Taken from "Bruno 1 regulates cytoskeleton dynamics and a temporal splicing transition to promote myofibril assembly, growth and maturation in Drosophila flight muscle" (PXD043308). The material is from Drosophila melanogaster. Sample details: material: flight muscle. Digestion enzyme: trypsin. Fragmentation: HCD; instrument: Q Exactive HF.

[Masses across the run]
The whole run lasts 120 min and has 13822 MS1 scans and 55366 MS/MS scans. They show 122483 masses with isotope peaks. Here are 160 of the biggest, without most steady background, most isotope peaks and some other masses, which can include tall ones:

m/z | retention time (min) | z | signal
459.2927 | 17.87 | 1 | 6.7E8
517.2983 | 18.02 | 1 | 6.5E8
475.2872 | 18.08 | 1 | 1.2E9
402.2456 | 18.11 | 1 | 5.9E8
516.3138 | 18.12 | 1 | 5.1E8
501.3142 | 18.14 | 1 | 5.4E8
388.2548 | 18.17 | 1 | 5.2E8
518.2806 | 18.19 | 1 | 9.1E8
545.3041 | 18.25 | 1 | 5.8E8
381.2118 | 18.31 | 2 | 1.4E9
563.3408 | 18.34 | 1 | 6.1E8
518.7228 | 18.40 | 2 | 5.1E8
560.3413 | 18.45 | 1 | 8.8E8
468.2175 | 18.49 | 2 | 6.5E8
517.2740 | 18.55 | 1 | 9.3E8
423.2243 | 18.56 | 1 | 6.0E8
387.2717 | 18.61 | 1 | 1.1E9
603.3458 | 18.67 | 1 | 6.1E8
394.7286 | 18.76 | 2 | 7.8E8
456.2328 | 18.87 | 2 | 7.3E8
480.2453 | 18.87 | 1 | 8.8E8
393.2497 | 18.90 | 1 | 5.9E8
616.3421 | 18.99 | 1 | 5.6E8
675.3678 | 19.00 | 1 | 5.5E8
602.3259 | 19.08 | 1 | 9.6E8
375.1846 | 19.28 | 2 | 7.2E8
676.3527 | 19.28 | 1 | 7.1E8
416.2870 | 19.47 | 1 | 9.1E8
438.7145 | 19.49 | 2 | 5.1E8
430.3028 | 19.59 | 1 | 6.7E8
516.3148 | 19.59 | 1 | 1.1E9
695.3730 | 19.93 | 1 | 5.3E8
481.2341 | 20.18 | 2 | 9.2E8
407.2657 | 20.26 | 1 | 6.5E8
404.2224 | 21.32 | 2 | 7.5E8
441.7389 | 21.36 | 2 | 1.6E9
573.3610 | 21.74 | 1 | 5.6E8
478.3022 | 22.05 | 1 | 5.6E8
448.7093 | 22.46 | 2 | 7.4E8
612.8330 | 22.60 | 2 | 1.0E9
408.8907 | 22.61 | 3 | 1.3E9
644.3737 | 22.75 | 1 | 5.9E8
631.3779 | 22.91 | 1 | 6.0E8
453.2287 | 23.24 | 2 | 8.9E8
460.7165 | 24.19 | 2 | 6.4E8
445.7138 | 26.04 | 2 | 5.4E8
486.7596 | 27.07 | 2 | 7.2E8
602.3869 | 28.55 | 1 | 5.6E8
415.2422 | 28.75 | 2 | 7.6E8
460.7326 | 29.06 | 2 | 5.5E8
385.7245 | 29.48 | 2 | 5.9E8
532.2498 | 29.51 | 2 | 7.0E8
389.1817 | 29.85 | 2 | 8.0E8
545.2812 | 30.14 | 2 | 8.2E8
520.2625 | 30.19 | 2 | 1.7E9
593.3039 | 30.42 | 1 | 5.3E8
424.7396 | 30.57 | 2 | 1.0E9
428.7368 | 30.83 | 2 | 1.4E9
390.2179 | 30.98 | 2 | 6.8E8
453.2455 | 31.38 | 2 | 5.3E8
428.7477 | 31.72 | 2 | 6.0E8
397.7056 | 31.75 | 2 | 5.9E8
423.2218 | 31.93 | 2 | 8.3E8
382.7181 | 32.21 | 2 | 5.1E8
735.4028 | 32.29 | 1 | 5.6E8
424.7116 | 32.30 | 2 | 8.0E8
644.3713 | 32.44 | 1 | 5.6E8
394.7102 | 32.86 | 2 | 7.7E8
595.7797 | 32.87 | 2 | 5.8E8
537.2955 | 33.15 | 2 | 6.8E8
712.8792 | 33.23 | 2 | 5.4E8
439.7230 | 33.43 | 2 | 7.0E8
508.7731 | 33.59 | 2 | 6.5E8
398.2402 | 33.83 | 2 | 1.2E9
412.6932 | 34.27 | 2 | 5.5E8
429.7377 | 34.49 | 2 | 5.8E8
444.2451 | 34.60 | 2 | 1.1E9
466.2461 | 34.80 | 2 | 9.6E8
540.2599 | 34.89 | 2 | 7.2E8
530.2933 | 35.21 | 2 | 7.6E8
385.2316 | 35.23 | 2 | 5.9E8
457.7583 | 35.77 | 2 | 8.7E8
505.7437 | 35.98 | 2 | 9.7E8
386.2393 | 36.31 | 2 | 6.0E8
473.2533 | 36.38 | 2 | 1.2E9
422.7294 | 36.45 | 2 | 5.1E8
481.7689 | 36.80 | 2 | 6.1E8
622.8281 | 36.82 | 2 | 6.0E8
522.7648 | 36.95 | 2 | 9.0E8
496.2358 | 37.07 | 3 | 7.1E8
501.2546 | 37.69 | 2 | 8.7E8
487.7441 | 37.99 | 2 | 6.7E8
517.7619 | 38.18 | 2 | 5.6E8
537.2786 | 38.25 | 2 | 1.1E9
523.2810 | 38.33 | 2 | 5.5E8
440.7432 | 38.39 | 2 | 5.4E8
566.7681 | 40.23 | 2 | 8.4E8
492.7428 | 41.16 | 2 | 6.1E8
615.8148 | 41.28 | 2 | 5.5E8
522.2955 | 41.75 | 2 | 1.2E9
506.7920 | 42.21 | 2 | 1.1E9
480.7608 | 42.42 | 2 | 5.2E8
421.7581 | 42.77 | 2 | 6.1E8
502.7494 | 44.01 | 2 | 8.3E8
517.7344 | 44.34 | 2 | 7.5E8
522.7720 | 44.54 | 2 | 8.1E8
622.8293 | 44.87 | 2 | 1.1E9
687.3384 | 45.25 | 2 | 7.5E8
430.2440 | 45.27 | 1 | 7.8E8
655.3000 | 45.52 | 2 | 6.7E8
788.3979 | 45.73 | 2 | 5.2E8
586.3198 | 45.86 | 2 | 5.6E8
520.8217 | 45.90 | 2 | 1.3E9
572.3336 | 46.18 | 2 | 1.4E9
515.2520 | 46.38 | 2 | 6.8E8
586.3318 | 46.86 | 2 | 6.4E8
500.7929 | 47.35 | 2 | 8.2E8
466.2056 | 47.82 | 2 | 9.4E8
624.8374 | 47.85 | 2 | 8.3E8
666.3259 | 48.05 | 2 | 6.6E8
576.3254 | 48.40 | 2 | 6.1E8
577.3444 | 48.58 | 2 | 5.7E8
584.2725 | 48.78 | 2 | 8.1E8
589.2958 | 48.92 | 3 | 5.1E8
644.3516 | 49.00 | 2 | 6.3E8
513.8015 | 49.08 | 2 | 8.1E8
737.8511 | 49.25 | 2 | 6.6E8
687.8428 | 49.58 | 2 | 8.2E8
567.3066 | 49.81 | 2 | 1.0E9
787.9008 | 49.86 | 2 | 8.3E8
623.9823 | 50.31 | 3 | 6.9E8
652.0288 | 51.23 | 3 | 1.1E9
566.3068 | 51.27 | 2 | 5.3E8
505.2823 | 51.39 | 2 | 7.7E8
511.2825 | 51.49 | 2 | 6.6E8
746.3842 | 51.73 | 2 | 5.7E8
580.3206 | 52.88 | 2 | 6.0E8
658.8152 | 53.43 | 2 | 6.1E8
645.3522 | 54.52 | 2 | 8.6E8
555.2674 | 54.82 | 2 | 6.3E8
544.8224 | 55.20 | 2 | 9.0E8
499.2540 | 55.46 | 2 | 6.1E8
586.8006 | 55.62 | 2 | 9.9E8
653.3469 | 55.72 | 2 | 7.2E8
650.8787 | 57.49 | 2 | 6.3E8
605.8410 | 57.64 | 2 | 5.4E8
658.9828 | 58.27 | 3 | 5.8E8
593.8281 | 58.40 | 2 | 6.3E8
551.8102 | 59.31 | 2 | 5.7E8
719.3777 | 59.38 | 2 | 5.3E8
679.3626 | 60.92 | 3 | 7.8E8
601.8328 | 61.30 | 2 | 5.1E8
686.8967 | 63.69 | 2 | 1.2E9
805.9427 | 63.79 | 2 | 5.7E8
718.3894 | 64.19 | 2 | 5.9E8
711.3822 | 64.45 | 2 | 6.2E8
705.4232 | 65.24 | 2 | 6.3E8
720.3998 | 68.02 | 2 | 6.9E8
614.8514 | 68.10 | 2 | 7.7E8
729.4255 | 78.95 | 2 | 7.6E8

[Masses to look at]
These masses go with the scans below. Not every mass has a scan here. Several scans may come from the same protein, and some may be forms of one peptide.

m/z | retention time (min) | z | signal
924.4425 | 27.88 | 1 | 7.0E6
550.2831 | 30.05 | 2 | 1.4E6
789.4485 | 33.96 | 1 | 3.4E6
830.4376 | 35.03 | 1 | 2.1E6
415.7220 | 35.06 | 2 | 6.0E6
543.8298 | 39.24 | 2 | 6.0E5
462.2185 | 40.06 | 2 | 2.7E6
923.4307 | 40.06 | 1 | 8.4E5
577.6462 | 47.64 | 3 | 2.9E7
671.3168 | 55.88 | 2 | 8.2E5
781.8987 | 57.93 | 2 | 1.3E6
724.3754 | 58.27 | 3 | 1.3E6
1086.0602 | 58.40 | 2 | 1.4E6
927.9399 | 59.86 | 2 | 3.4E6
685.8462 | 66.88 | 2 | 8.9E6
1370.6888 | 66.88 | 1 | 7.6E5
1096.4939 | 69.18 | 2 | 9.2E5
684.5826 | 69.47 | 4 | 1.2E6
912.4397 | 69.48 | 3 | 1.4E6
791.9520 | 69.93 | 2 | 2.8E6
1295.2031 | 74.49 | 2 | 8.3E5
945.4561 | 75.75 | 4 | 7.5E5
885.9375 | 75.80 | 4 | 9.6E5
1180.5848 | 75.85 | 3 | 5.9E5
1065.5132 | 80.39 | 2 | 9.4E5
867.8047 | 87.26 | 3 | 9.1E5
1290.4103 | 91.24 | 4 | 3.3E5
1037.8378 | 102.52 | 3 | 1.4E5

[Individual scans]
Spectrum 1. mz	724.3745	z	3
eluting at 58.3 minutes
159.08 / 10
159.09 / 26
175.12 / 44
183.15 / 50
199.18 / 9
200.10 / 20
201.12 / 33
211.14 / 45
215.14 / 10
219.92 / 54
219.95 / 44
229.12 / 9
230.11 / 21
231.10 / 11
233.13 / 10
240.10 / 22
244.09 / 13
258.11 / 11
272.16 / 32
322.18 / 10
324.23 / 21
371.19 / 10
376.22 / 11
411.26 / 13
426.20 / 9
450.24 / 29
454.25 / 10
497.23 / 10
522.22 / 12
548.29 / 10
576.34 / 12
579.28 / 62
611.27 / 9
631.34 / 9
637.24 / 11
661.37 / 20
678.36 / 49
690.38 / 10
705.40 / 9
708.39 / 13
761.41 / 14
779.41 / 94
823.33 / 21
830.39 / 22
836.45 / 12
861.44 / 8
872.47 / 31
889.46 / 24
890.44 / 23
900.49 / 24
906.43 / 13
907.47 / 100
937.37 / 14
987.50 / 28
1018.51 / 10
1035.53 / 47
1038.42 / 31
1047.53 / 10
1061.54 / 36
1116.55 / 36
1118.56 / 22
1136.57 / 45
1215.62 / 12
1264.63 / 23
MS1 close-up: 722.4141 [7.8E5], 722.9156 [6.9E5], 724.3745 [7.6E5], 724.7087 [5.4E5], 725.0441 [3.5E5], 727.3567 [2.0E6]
Peak assignments: y1 = 175.12; a2 = 183.15; internal QA = 200.10; internal LS = 201.12; b2 = 211.14; internal VE = 229.12; internal QT = 230.11; internal EQ-H2O = 240.10; internal EQ = 258.11; y2 = 322.18; b3 = 324.23; b4 = 411.26; internal PAEQ = 426.20; y3 = 450.24; internal PAEQA = 497.23; y4 = 579.28; y5 = 678.36; b7-H2O = 690.38; b7 = 708.39; y6 = 779.41; b8 = 836.45; b9-H2O = 889.46; b9-NH3 = 890.44; y7 = 907.47; b10-NH3 = 1018.51; b10 = 1035.53; b11-H2O = 1118.56; b11 = 1136.57; b12 = 1264.63
Proposed sequence: PLLSPAEQAQTQQTVEQFR - 99%
Protein: Carnitine palmitoyltransferase 2 (CPT2, Q9VZW7)

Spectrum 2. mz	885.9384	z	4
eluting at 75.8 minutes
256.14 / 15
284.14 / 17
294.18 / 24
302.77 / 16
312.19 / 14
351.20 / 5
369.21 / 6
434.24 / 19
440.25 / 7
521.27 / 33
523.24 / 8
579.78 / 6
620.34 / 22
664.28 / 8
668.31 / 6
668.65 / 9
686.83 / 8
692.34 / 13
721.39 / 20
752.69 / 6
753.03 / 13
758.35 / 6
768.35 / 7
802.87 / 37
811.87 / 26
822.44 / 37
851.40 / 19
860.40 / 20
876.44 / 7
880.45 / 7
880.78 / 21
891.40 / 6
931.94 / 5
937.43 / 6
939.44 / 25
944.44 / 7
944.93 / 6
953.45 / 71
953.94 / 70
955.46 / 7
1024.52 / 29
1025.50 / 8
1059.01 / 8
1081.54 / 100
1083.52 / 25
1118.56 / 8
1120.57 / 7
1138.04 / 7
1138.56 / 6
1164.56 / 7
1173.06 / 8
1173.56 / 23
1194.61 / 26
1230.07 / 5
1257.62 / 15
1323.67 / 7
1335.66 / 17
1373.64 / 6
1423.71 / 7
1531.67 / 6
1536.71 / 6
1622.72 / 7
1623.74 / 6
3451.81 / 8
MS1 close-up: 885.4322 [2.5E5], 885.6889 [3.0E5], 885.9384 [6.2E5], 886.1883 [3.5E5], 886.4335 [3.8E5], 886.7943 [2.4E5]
Peak assignments: internal PW-CO = 256.14; internal PW = 284.14; internal PLT-H2O = 294.18; internal PLT = 312.19; y4 = 434.24; internal PLTGA = 440.25; y5 = 521.27; b9++ = 523.24; b10++ = 579.78; y6 = 620.34; b6 = 664.28; b17+++ = 668.31; b17+++ isotope = 668.65; b12++ = 686.83; y7 = 721.39; b13++ = 768.35; b14-H2O++ = 802.87; b14++ = 811.87; y8 = 822.44; b15-H2O++ = 851.40; b15++ = 860.40; b16-H2O++ = 944.44; b16-NH3++ = 944.93; b16++ = 953.45; y10 = 1024.52; y11 = 1081.54; b21-NH3++ = 1164.56; b21++ = 1173.06; b21++ isotope = 1173.56; y12 = 1194.61; b11 = 1257.62; y15 = 1423.71; b14 = 1622.72
Proposed sequence: STHSNHPFHLVDYSPWPLTGAIGAMTTVSGMVK picked at isotope +2 - 99%
Protein: Cytochrome c oxidase subunit 3 (mt:CoIII, P00417)

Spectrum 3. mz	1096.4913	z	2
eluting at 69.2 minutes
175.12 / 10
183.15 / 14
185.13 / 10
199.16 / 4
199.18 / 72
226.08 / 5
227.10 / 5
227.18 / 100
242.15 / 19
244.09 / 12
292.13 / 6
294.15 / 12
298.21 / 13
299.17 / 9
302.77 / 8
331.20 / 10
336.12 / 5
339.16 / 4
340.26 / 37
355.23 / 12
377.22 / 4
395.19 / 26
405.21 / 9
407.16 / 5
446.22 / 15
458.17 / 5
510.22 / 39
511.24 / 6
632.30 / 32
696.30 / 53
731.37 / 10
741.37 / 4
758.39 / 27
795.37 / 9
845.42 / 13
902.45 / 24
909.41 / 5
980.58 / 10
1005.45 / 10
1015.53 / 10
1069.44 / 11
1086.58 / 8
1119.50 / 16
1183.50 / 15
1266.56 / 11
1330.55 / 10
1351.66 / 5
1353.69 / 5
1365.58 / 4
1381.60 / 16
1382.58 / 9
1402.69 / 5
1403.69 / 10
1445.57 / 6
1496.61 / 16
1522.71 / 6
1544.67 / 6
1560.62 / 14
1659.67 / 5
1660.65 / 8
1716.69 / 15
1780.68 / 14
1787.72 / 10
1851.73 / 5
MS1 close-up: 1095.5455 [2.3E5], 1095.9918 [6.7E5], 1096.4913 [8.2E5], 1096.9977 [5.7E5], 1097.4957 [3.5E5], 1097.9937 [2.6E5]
Peak assignments: internal LA = 185.13; a2 = 199.18; b2 = 227.18; internal LAG = 242.15; internal AGY = 292.13; y2 = 294.15; internal LLA = 298.21; y3-CH4SO = 331.20; internal GYD = 336.12; b3 = 340.26; internal LLAG = 355.23; y3 = 395.19; internal LAGY = 405.21; internal AGYD = 407.16; y4-CH4SO = 446.22; y4 = 510.22; y5-CH4SO = 632.30; y5 = 696.30; y6-CH4SO = 731.37; y6 = 795.37; y7-CH4SO = 845.42; y7 = 909.41; y8-CH4SO = 1005.45; y8 = 1069.44; y9 = 1183.50; y10-CH4SO = 1266.56; y10 = 1330.55; y11 = 1445.57; y12-CH4SO = 1496.61; y12 = 1560.62; y13-CH4SO = 1659.67; y14-CH4SO = 1716.69; y14 = 1780.68; y15-CH4SO = 1787.72; y15 = 1851.73
Proposed sequence: LLLAGYDDFNC(cam)NVWDTM(ox)K picked at isotope +1 - 99%
Protein: Guanine nucleotide-binding protein subunit beta-1 (Gbeta13F, P26308)

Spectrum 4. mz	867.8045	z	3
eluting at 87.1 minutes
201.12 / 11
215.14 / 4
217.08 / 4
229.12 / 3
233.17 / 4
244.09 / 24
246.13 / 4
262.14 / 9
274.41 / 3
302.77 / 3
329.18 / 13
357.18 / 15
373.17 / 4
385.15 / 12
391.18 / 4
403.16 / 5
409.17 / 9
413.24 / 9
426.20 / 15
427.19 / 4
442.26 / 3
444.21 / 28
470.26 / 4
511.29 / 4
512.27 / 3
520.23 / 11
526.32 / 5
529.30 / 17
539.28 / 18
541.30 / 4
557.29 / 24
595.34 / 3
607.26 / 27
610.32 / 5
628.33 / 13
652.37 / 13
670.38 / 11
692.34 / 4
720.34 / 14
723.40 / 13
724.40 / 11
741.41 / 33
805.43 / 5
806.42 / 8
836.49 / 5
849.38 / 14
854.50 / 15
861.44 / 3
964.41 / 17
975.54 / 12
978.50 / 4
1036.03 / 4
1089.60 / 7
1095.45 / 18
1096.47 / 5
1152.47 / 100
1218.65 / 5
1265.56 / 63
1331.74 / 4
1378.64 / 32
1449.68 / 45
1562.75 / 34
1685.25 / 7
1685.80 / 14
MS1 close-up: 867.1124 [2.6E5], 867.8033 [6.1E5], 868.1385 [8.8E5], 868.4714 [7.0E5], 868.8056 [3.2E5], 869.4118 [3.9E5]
Peak assignments: nothing assigned
Proposed sequence: unknown

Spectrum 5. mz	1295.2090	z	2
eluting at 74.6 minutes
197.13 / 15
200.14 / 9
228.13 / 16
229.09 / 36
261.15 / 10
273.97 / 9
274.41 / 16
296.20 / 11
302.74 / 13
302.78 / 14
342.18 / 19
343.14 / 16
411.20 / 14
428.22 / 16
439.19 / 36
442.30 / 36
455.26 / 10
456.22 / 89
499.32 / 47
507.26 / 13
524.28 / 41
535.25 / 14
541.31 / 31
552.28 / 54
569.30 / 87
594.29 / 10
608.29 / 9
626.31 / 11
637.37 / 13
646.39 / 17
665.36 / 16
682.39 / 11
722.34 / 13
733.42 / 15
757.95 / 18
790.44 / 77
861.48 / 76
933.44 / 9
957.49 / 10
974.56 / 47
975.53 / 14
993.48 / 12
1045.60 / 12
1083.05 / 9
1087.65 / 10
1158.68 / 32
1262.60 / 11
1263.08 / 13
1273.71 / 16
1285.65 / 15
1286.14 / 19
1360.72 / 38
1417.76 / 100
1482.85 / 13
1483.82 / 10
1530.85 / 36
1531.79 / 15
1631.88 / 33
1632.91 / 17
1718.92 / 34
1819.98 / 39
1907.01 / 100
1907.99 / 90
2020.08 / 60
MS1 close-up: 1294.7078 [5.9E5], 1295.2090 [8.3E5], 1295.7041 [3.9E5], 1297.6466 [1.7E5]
Peak assignments: internal PV = 197.13; a2 = 200.14; b2 = 228.13; internal NN = 229.09; internal PVV = 296.20; b3 = 342.18; internal NNN = 343.14; a4 = 428.22; b4-NH3 = 439.19; y4 = 442.30; internal NNII = 455.26; b4 = 456.22; y5 = 499.32; a5 = 541.31; b5-NH3 = 552.28; b5 = 569.30; y13++ = 637.37; y6 = 646.39; b6-NH3 = 665.36; b6 = 682.39; y7 = 733.42; y8 = 790.44; y9 = 861.48; b9 = 957.49; y10 = 974.56; y11 = 1087.65; y12 = 1158.68; y13 = 1273.71; y14 = 1360.72; y15 = 1417.76; y16 = 1530.85; y17 = 1631.88; y18 = 1718.92; y19 = 1819.98; y20 = 1907.01; y21 = 2020.08
Proposed sequence: INNNIISTSTLGSDALLAGSFGPVVK picked at isotope +1 - 99%
Protein: Carnitine palmitoyltransferase 2 (CPT2, Q9VZW7)

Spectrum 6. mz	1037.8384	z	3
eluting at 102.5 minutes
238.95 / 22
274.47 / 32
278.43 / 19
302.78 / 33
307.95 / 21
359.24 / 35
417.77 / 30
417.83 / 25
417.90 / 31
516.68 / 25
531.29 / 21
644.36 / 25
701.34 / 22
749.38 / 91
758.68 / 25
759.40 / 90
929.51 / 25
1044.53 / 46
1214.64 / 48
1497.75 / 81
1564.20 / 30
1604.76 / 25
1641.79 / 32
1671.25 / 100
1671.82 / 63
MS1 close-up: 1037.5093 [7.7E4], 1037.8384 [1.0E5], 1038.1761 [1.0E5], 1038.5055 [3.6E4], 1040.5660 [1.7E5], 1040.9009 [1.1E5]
Peak assignments: nothing assigned
Proposed sequence: not identified

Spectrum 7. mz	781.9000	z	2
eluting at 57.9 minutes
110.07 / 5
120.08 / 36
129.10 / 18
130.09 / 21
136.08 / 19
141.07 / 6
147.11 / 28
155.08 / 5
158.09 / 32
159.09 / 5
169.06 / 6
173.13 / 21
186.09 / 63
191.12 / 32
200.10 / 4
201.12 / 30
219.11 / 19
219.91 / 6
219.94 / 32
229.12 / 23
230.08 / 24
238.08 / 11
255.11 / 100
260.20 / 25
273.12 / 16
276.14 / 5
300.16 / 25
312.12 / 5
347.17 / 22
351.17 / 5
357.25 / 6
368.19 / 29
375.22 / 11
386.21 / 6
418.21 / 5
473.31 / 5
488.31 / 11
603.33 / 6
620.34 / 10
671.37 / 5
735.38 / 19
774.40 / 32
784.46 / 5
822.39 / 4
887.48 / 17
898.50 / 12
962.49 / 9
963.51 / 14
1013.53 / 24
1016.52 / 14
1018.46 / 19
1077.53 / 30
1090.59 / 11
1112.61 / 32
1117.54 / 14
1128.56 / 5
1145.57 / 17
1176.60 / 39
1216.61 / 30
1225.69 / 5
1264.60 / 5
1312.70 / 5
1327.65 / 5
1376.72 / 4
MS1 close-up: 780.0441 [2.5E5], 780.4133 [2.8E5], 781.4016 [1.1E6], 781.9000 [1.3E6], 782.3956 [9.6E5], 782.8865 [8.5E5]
Peak assignments: y1-H2O = 129.10; y1-NH3 = 130.09; y1 = 147.11; a2 = 158.09; b2-NH3 = 169.06; b2 = 186.09; b3-H2O = 255.11; y2 = 260.20; b3 = 273.12; b4-H2O = 368.19; b4 = 386.21; y4 = 473.31; y6-CH4SO = 671.37; y6 = 735.38; y7-CH4SO = 784.46; y8-CH4SO = 898.50; y8 = 962.49; y9-CH4SO = 1013.53; y9 = 1077.53; y10-CH4SO = 1112.61; y10 = 1176.60; y11-CH4SO = 1225.69; y12 = 1376.72
Proposed sequence: NASIVDNLDM(ox)NVLK picked at isotope +1 - 99%
Protein: Carnitine palmitoyltransferase 2 (CPT2, Q9VZW7)

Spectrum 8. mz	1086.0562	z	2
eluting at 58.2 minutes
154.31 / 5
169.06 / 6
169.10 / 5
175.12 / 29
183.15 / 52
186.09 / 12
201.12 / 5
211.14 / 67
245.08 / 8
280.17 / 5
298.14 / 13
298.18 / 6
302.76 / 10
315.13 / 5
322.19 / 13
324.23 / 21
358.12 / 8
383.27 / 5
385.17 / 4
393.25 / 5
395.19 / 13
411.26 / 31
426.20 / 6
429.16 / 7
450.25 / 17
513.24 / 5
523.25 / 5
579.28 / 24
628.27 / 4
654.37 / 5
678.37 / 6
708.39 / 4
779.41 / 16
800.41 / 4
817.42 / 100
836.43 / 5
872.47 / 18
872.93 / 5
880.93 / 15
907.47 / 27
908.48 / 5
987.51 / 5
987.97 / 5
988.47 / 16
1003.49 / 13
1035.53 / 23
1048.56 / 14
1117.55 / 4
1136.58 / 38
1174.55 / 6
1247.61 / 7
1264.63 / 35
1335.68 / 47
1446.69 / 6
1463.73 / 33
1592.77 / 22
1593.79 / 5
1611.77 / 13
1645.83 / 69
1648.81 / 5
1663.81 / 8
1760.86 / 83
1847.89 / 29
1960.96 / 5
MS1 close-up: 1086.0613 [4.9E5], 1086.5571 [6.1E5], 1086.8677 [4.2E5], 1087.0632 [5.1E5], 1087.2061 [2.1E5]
The same neutral mass as scan 1, in a different charge state and at about the same time. Shared peaks include that scan's b11, y1, y2, y3, y4, y5, y6 and y7.
Peak assignments: internal PA = 169.10; y1 = 175.12; a2 = 183.15; internal LS = 201.12; b2 = 211.14; internal LSP-H2O = 280.17; internal PAE = 298.14; internal LSP = 298.18; y2 = 322.19; b3 = 324.23; a4 = 383.27; internal SPAE = 385.17; b4-H2O = 393.25; b4 = 411.26; internal PAEQ = 426.20; y3 = 450.25; y4 = 579.28; y5 = 678.37; b7 = 708.39; y6 = 779.41; y15++ = 880.93; y7 = 907.47; b11 = 1136.58; b12-NH3 = 1247.61; y10 = 1264.63; y11 = 1335.68; y12-NH3 = 1446.69; y12 = 1463.73; y13 = 1592.77; y14 = 1663.81; y15 = 1760.86; y16 = 1847.89; y17 = 1960.96
Proposed sequence: PLLSPAEQAQTQQTVEQFR - 99%
Protein: Carnitine palmitoyltransferase 2 (CPT2, Q9VZW7)

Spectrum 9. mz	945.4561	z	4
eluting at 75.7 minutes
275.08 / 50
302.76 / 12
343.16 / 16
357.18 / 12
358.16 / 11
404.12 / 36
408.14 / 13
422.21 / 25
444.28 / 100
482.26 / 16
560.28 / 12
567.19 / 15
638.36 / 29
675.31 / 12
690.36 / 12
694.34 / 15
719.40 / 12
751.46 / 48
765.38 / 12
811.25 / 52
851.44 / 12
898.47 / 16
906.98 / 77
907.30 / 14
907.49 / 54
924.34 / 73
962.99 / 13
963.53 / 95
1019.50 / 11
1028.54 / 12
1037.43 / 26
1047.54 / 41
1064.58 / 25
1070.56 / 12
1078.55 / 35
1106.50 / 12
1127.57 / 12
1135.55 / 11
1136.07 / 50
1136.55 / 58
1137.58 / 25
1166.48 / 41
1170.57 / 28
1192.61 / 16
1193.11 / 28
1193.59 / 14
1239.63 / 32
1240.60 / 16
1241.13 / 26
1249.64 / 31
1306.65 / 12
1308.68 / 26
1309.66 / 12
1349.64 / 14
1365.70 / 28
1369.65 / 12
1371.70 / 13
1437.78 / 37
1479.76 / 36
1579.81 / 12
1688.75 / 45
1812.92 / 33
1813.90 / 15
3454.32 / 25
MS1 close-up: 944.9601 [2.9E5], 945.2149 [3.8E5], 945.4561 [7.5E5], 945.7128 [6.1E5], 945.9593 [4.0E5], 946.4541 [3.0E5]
Peak assignments: nothing assigned
Proposed sequence: none found
Some peaks fit a peptide that may have been co-isolated: NC(cam)EYDELIEINLDTLEPHVNGPFTPDLGHPISK [z=4] - b2 = 275.08; b3 = 404.12; y4 = 444.28; b4 = 567.19; y6 = 638.36; b6 = 811.25; b7 = 924.34; y9 = 963.53; b8 = 1037.43; y10 = 1064.58; y14 = 1479.76

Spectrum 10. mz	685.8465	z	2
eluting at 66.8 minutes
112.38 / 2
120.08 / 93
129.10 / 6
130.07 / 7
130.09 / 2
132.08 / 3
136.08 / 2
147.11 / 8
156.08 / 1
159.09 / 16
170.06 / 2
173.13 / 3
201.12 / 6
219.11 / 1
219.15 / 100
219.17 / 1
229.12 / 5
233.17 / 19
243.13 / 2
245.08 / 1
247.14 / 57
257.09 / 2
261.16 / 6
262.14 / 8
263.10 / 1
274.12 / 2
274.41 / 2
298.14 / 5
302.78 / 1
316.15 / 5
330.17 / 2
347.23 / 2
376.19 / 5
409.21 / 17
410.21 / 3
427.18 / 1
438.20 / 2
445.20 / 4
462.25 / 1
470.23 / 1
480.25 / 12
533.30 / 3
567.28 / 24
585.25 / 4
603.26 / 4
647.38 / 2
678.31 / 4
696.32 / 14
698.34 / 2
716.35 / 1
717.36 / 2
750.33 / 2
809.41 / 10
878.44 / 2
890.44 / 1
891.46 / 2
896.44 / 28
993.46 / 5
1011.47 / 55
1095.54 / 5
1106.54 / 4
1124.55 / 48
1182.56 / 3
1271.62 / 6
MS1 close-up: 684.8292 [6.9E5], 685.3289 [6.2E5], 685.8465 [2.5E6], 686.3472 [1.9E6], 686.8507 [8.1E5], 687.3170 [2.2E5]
Peak assignments: imm F = 120.08; y1-H2O = 129.10; y1-NH3 = 130.09; y1 = 147.11; internal SL-CO = 173.13; internal SL = 201.12; internal AF = 219.11; a2 = 219.15; internal ID = 229.12; internal FI-CO = 233.17; internal LE = 243.13; b2 = 247.14; internal FI = 261.16; y2 = 262.14; internal FD = 263.10; internal IDS-H2O = 298.14; internal IDS = 316.15; internal SLE = 330.17; internal FID = 376.19; y3 = 409.21; y4 = 480.25; y5 = 567.28; y6-H2O = 678.31; y6 = 696.32; y7 = 809.41; y8-H2O = 878.44; y8 = 896.44; y9-H2O = 993.46; y9 = 1011.47; y10-H2O = 1106.54; y10 = 1124.55; y11 = 1271.62
Proposed sequence: VFIDSLESAFDK - 99%
Protein: Carnitine palmitoyltransferase 2 (CPT2, Q9VZW7)

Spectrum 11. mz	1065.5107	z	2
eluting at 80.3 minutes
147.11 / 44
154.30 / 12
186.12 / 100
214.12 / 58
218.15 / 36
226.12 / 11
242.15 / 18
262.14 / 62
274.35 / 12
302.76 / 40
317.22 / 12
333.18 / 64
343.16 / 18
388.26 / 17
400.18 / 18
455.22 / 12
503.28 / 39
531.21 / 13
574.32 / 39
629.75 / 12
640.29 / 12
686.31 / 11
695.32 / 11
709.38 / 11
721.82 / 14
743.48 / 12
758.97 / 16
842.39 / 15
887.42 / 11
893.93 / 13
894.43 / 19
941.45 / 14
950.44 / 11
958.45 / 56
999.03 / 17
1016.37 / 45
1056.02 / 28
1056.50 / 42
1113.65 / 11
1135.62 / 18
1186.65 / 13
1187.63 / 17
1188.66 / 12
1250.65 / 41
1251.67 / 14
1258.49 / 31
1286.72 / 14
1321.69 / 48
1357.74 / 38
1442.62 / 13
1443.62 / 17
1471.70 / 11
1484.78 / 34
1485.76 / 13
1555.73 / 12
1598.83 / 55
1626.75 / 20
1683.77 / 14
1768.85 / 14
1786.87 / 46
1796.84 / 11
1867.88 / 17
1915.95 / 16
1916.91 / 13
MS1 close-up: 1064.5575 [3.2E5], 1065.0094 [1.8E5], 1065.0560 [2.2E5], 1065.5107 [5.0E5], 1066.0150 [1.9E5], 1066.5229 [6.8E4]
Peak assignments: nothing assigned
Proposed sequence: none found

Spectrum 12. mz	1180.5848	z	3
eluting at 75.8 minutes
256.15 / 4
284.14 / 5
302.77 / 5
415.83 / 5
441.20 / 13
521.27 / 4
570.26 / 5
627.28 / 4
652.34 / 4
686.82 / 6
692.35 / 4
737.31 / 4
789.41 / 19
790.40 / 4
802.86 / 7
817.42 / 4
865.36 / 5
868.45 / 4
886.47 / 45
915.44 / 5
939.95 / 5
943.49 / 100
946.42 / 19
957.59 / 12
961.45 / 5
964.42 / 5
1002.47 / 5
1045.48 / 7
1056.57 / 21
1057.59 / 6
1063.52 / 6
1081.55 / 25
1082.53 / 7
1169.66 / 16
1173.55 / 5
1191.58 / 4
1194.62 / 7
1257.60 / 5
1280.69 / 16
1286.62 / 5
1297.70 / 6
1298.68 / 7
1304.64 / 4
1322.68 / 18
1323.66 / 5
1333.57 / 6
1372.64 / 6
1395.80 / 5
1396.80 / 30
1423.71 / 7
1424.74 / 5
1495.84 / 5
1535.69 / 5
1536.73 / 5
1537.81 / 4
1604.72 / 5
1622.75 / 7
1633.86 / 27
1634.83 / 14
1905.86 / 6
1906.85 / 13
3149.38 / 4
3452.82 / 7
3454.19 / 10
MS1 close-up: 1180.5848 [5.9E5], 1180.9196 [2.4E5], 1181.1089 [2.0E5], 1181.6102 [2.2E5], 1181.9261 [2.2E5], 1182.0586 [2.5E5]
Peak assignments: y5 = 521.27; internal PWPLTG = 652.34; b12++ = 686.82; b14-H2O++ = 802.86; y17++ = 817.42; b9 = 1045.48; y11-H2O = 1063.52; y11 = 1081.55; y12 = 1194.62; b11 = 1257.60; y14 = 1322.68; b12 = 1372.64; y15 = 1423.71; b13 = 1535.69; b14-H2O = 1604.72; b14 = 1622.75; y17 = 1633.86; b16 = 1905.86; b16 isotope = 1906.85
Proposed sequence: STHSNHPFHLVDYSPWPLTGAIGAMTTVSGMVK picked at isotope +1 - 90%
Protein: Cytochrome c oxidase subunit 3 (mt:CoIII, P00417)

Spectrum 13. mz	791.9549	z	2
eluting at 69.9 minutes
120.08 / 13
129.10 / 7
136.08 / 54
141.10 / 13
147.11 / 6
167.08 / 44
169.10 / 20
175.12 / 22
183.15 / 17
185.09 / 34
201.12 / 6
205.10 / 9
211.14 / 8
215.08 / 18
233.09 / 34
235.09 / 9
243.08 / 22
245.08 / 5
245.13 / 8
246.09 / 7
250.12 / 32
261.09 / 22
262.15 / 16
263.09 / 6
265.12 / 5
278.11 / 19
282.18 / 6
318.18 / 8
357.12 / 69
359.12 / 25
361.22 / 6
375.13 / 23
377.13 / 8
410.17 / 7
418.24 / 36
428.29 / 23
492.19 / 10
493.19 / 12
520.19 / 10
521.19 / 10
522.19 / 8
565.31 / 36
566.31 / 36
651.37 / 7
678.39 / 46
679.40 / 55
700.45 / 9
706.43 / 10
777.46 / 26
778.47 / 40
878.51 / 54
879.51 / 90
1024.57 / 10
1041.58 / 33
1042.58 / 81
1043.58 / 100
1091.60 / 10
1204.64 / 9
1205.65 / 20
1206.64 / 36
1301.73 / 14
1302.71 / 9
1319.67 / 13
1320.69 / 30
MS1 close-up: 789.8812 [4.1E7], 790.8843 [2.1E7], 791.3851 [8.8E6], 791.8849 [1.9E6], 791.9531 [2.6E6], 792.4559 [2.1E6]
Peak assignments: y1-H2O = 129.10; imm Y = 136.08; a2 = 141.10; y1 = 147.11; b2 = 169.10; b3 = 282.18; y11++ = 651.37; y6 = 700.45; y9 = 1091.60; y11 = 1301.73
Proposed sequence: APLPLNYNPLLVMK - 90%
Protein: Carnitine palmitoyltransferase 2 (CPT2, Q9VZW7)

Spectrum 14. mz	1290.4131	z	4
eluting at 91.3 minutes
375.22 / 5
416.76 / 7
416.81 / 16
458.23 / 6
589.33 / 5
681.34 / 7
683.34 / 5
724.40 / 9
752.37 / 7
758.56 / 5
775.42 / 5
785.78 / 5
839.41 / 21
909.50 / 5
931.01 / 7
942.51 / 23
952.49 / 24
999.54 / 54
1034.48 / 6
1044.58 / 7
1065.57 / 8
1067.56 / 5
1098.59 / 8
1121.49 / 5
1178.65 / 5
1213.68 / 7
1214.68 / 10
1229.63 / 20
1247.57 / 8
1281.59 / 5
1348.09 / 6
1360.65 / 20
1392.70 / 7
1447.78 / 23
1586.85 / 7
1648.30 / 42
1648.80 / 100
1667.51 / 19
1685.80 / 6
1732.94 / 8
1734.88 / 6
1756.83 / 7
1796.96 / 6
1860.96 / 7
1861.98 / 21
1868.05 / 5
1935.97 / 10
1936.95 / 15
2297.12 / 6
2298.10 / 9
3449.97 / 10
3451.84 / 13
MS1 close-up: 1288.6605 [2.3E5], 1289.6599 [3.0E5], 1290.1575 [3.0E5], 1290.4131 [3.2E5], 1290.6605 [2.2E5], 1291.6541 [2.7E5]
Peak assignments: nothing assigned
Proposed sequence: no peptide assigned

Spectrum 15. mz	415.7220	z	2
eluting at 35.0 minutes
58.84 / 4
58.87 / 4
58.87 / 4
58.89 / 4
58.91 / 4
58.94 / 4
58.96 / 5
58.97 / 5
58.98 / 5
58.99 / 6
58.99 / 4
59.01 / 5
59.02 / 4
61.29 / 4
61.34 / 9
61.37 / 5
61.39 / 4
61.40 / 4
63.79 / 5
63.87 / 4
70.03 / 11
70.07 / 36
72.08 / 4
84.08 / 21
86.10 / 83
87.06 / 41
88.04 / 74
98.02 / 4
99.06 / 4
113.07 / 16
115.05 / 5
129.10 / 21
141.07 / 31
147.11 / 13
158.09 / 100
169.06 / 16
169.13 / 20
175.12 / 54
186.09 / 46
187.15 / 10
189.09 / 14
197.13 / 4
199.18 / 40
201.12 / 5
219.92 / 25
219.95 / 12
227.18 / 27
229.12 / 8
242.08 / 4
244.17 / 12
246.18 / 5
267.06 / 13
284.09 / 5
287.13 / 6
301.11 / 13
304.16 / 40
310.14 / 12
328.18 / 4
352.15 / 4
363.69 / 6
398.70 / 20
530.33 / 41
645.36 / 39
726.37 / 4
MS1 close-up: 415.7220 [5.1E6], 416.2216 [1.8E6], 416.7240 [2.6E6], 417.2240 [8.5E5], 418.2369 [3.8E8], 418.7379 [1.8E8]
Peak assignments: imm L/I = 86.10; a1 = 87.06; imm D = 88.04; a2 = 158.09; b2-NH3 = 169.06; y1 = 175.12; b2 = 186.09; internal LL-CO = 199.18; internal DL-CO = 201.12; internal LL = 227.18; internal DL = 229.12; b3-NH3 = 284.09; y2-NH3 = 287.13; b3 = 301.11; y2 = 304.16; y4 = 530.33; y5 = 645.36
Proposed sequence: NADLLER - 95%
Protein: Carnitine palmitoyltransferase 2 (CPT2, Q9VZW7)

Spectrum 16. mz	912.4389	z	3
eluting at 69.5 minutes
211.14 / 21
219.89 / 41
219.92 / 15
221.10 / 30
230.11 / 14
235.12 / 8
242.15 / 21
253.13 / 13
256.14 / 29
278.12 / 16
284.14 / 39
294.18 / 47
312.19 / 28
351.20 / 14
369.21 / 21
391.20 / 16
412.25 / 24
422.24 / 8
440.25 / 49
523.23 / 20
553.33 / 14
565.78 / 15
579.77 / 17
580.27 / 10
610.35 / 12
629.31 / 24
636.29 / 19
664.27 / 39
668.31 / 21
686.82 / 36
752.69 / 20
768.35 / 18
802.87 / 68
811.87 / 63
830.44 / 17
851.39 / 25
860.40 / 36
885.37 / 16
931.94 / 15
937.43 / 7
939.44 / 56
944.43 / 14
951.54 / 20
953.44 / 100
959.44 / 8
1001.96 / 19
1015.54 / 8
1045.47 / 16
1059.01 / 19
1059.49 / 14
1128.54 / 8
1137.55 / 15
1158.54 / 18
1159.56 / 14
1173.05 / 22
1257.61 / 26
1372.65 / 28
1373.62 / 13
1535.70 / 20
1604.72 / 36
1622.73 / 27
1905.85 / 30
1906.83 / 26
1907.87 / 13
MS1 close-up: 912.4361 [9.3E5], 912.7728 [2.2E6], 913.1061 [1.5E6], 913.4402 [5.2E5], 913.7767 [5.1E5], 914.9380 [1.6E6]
Peak assignments: internal PL = 211.14; y2 = 221.10; internal TGA = 230.11; internal HP = 235.12; internal GAI = 242.15; internal PW-CO = 256.14; y3 = 278.12; internal PW = 284.14; internal PLT-H2O = 294.18; internal PLT = 312.19; internal PLTG = 369.21; y4 = 391.20; internal PLTGA = 440.25; b9++ = 523.23; internal PLTGAI = 553.33; b10++ = 579.77; b11++ = 629.31; b6 = 664.27; b12++ = 686.82; b13++ = 768.35; b14-H2O++ = 802.87; b14++ = 811.87; y9 = 830.44; b15-H2O++ = 851.39; b15++ = 860.40; b16-H2O++ = 944.43; b16++ = 953.44; b17++ = 1001.96; b9 = 1045.47; b20-H2O++ = 1128.54; b20++ = 1137.55; b10 = 1158.54; b21++ = 1173.05; b11 = 1257.61; b12 = 1372.65; b13 = 1535.70; b14-H2O = 1604.72; b14 = 1622.73; b16 = 1905.85
Proposed sequence: STHSNHPFHLVDYSPWPLTGAIGAM - 99%
Protein: Cytochrome c oxidase subunit 3 (mt:CoIII, P00417)

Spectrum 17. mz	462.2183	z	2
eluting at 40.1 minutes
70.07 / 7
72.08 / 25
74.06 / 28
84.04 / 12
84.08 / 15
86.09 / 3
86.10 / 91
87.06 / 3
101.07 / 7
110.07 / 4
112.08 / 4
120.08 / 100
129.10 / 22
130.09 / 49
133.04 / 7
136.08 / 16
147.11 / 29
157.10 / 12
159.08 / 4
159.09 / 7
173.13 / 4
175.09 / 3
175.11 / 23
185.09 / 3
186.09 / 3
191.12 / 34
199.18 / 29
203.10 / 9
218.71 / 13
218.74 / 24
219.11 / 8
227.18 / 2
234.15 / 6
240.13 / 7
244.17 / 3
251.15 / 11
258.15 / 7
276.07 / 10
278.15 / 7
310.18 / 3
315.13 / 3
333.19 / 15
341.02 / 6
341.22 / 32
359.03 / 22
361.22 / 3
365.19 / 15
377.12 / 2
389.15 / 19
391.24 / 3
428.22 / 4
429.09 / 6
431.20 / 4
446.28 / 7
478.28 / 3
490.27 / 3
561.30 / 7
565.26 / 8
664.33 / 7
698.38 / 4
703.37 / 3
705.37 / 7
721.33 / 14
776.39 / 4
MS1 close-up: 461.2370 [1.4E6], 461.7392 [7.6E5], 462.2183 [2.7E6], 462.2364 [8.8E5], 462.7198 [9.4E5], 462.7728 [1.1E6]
Peak assignments: a1 = 74.06; imm K-NH3 = 84.08; imm L/I = 86.10; y1-H2O = 129.10; y1-NH3 = 130.09; imm C(cam) = 133.04; y1 = 147.11; imm W = 159.09; a2 = 175.11; b2-H2O = 185.09; b2 = 203.10; y2 = 333.19; internal C(cam)DL = 389.15; y3 = 446.28; y4 = 561.30; y5 = 721.33
Proposed sequence: TTC(cam)DLWK - 99%
Protein: AT01533p (Tmem214, Q9VKM7)

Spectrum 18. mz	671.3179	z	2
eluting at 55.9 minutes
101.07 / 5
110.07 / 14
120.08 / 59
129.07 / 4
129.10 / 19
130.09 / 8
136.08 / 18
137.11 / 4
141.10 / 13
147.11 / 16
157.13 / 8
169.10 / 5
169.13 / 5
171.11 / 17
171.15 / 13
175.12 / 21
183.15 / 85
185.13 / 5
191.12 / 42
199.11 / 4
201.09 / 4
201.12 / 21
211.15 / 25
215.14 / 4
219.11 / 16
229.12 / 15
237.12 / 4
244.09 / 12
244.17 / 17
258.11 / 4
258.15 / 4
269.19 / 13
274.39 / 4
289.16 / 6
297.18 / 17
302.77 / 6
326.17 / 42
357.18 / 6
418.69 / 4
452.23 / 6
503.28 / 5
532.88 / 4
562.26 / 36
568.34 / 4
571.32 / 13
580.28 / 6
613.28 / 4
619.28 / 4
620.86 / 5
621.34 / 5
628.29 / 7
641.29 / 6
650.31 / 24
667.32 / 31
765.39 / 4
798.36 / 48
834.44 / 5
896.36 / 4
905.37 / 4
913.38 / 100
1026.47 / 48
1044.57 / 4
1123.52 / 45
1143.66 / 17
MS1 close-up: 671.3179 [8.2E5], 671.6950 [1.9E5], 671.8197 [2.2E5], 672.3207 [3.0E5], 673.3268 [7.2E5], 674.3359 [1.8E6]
Peak assignments: imm Q = 101.07; imm F = 120.08; imm Y = 136.08; y1 = 175.12; internal PL-CO = 183.15; a2 = 191.12; internal LD-CO = 201.12; internal PL = 211.15; b2 = 219.11; internal LD = 229.12; y2 = 289.16; internal PLD = 326.17; y3 = 452.23; y9++ = 562.26; y4 = 580.28; y5 = 667.32; y6 = 798.36; y7-NH3 = 896.36; y7 = 913.38; y8 = 1026.47; y9 = 1123.52
Proposed sequence: AFPLDMSQYNR - 99%
Protein: Carnitine palmitoyltransferase 2 (CPT2, Q9VZW7)

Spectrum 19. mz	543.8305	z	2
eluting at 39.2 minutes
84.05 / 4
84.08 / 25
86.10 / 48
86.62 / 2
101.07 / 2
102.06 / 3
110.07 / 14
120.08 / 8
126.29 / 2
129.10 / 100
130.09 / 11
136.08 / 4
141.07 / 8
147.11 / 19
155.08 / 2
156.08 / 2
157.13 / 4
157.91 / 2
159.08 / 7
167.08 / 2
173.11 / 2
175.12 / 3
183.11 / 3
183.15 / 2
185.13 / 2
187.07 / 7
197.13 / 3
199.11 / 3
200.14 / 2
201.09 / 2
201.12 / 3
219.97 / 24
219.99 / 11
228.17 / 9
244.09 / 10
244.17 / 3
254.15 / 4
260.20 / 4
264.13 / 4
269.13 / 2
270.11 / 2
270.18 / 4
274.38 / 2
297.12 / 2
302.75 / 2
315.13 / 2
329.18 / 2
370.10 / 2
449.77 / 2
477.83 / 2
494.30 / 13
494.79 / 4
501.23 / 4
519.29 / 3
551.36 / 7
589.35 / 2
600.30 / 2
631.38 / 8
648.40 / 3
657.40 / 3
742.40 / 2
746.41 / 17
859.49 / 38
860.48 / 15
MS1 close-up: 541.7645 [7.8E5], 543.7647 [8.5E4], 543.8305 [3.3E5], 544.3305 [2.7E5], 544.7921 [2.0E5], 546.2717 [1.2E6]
Peak assignments: nothing assigned
Proposed sequence: no confident match

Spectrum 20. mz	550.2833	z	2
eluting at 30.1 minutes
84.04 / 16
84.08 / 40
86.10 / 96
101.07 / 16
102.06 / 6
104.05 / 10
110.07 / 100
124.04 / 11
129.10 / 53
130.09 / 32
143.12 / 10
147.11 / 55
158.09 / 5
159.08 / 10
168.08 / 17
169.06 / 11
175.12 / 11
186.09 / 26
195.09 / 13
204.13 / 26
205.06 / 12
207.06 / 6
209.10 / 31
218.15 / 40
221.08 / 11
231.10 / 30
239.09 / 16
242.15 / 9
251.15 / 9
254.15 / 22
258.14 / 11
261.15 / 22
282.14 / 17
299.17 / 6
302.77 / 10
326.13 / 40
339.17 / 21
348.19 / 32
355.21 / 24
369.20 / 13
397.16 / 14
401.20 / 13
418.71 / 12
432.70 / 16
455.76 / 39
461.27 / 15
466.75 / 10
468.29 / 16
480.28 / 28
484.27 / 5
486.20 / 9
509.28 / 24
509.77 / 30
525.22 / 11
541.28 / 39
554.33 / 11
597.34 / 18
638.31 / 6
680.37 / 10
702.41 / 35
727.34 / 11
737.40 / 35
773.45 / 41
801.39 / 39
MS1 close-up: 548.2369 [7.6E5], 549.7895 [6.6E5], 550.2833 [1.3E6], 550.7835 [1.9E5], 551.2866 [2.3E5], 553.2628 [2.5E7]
Peak assignments: imm E-H2O = 84.04; imm K-NH3 = 84.08; imm L/I = 86.10; a1 = 101.07; imm E = 102.06; imm M = 104.05; imm H = 110.07; y1-H2O = 129.10; y1-NH3 = 130.09; y1 = 147.11; a2 = 158.09; b2-H2O = 168.08; b2-NH3 = 169.06; b2 = 186.09; internal GM(ox) = 205.06; internal HA = 209.10; y2 = 218.15; internal LH = 251.15; b3-NH3 = 282.14; b3 = 299.17; b4-NH3 = 339.17; y3 = 355.21; y7-CH4SO++ = 369.20; y7++ = 401.20; b8-H2O++ = 432.70; y4 = 468.29; b5-NH3 = 486.20; parent-H2O++ = 541.28; y5 = 597.34; y6-CH4SO = 680.37; b7-H2O = 727.34; y7-CH4SO = 737.40; y7 = 801.39
Proposed sequence: QGIGM(ox)ELHAK - 99%
Protein: Carnitine palmitoyltransferase 2 (CPT2, Q9VZW7)
Probable second peptide in the scan: MGHAGAIISGGK [z=2] - y2 = 204.13; y3 = 261.15; b3 = 326.13; y4 = 348.19; b4 = 397.16; y5 = 461.27; b6 = 525.22; b7 = 638.31; y8 = 702.41; y9 = 773.45

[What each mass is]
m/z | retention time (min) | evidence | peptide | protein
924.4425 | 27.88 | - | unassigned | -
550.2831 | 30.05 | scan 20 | QGIGM(ox)ELHAK | CPT2
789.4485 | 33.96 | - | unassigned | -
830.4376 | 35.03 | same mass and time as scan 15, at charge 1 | NADLLER | CPT2
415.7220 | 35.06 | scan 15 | NADLLER | CPT2
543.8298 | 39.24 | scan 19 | unassigned | -
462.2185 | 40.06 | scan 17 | TTC(cam)DLWK | Tmem214
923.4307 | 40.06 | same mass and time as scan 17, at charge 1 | TTC(cam)DLWK | Tmem214
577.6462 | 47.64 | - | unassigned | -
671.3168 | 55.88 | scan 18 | AFPLDMSQYNR | CPT2
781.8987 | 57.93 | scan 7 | NASIVDNLDM(ox)NVLK picked at isotope +1 | CPT2
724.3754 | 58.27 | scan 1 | PLLSPAEQAQTQQTVEQFR | CPT2
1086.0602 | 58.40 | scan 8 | PLLSPAEQAQTQQTVEQFR | CPT2
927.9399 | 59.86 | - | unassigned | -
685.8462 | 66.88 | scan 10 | VFIDSLESAFDK | CPT2
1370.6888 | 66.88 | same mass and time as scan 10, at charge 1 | VFIDSLESAFDK | CPT2
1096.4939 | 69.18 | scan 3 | LLLAGYDDFNC(cam)NVWDTM(ox)K picked at isotope +1 | Gbeta13F
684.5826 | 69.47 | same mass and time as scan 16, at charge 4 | STHSNHPFHLVDYSPWPLTGAIGAM | mt:CoIII
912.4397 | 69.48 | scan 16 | STHSNHPFHLVDYSPWPLTGAIGAM | mt:CoIII
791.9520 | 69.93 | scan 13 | APLPLNYNPLLVMK | CPT2
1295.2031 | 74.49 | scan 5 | INNNIISTSTLGSDALLAGSFGPVVK picked at isotope +1 | CPT2
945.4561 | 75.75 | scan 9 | unassigned | -
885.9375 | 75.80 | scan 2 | STHSNHPFHLVDYSPWPLTGAIGAMTTVSGMVK picked at isotope +2 | mt:CoIII
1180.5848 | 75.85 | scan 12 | STHSNHPFHLVDYSPWPLTGAIGAMTTVSGMVK picked at isotope +1 | mt:CoIII
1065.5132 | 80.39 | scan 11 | unassigned | -
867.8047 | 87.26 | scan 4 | unassigned | -
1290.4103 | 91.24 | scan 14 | unassigned | -
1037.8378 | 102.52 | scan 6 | unassigned | -

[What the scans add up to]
- Scans 1, 5, 7, 8, 10, 13, 15, 18 and 20: 8 peptides of Carnitine palmitoyltransferase 2 (CPT2, Q9VZW7). These scans cover residues 66-94, 121-134, 205-215, 310-316, 440-453, 589-614 and 643-654 of its 667 residues.
- Scans 2, 12 and 16: 2 peptides of Cytochrome c oxidase subunit 3 (mt:CoIII, P00417). These scans cover residues 2-34 of its 262 residues.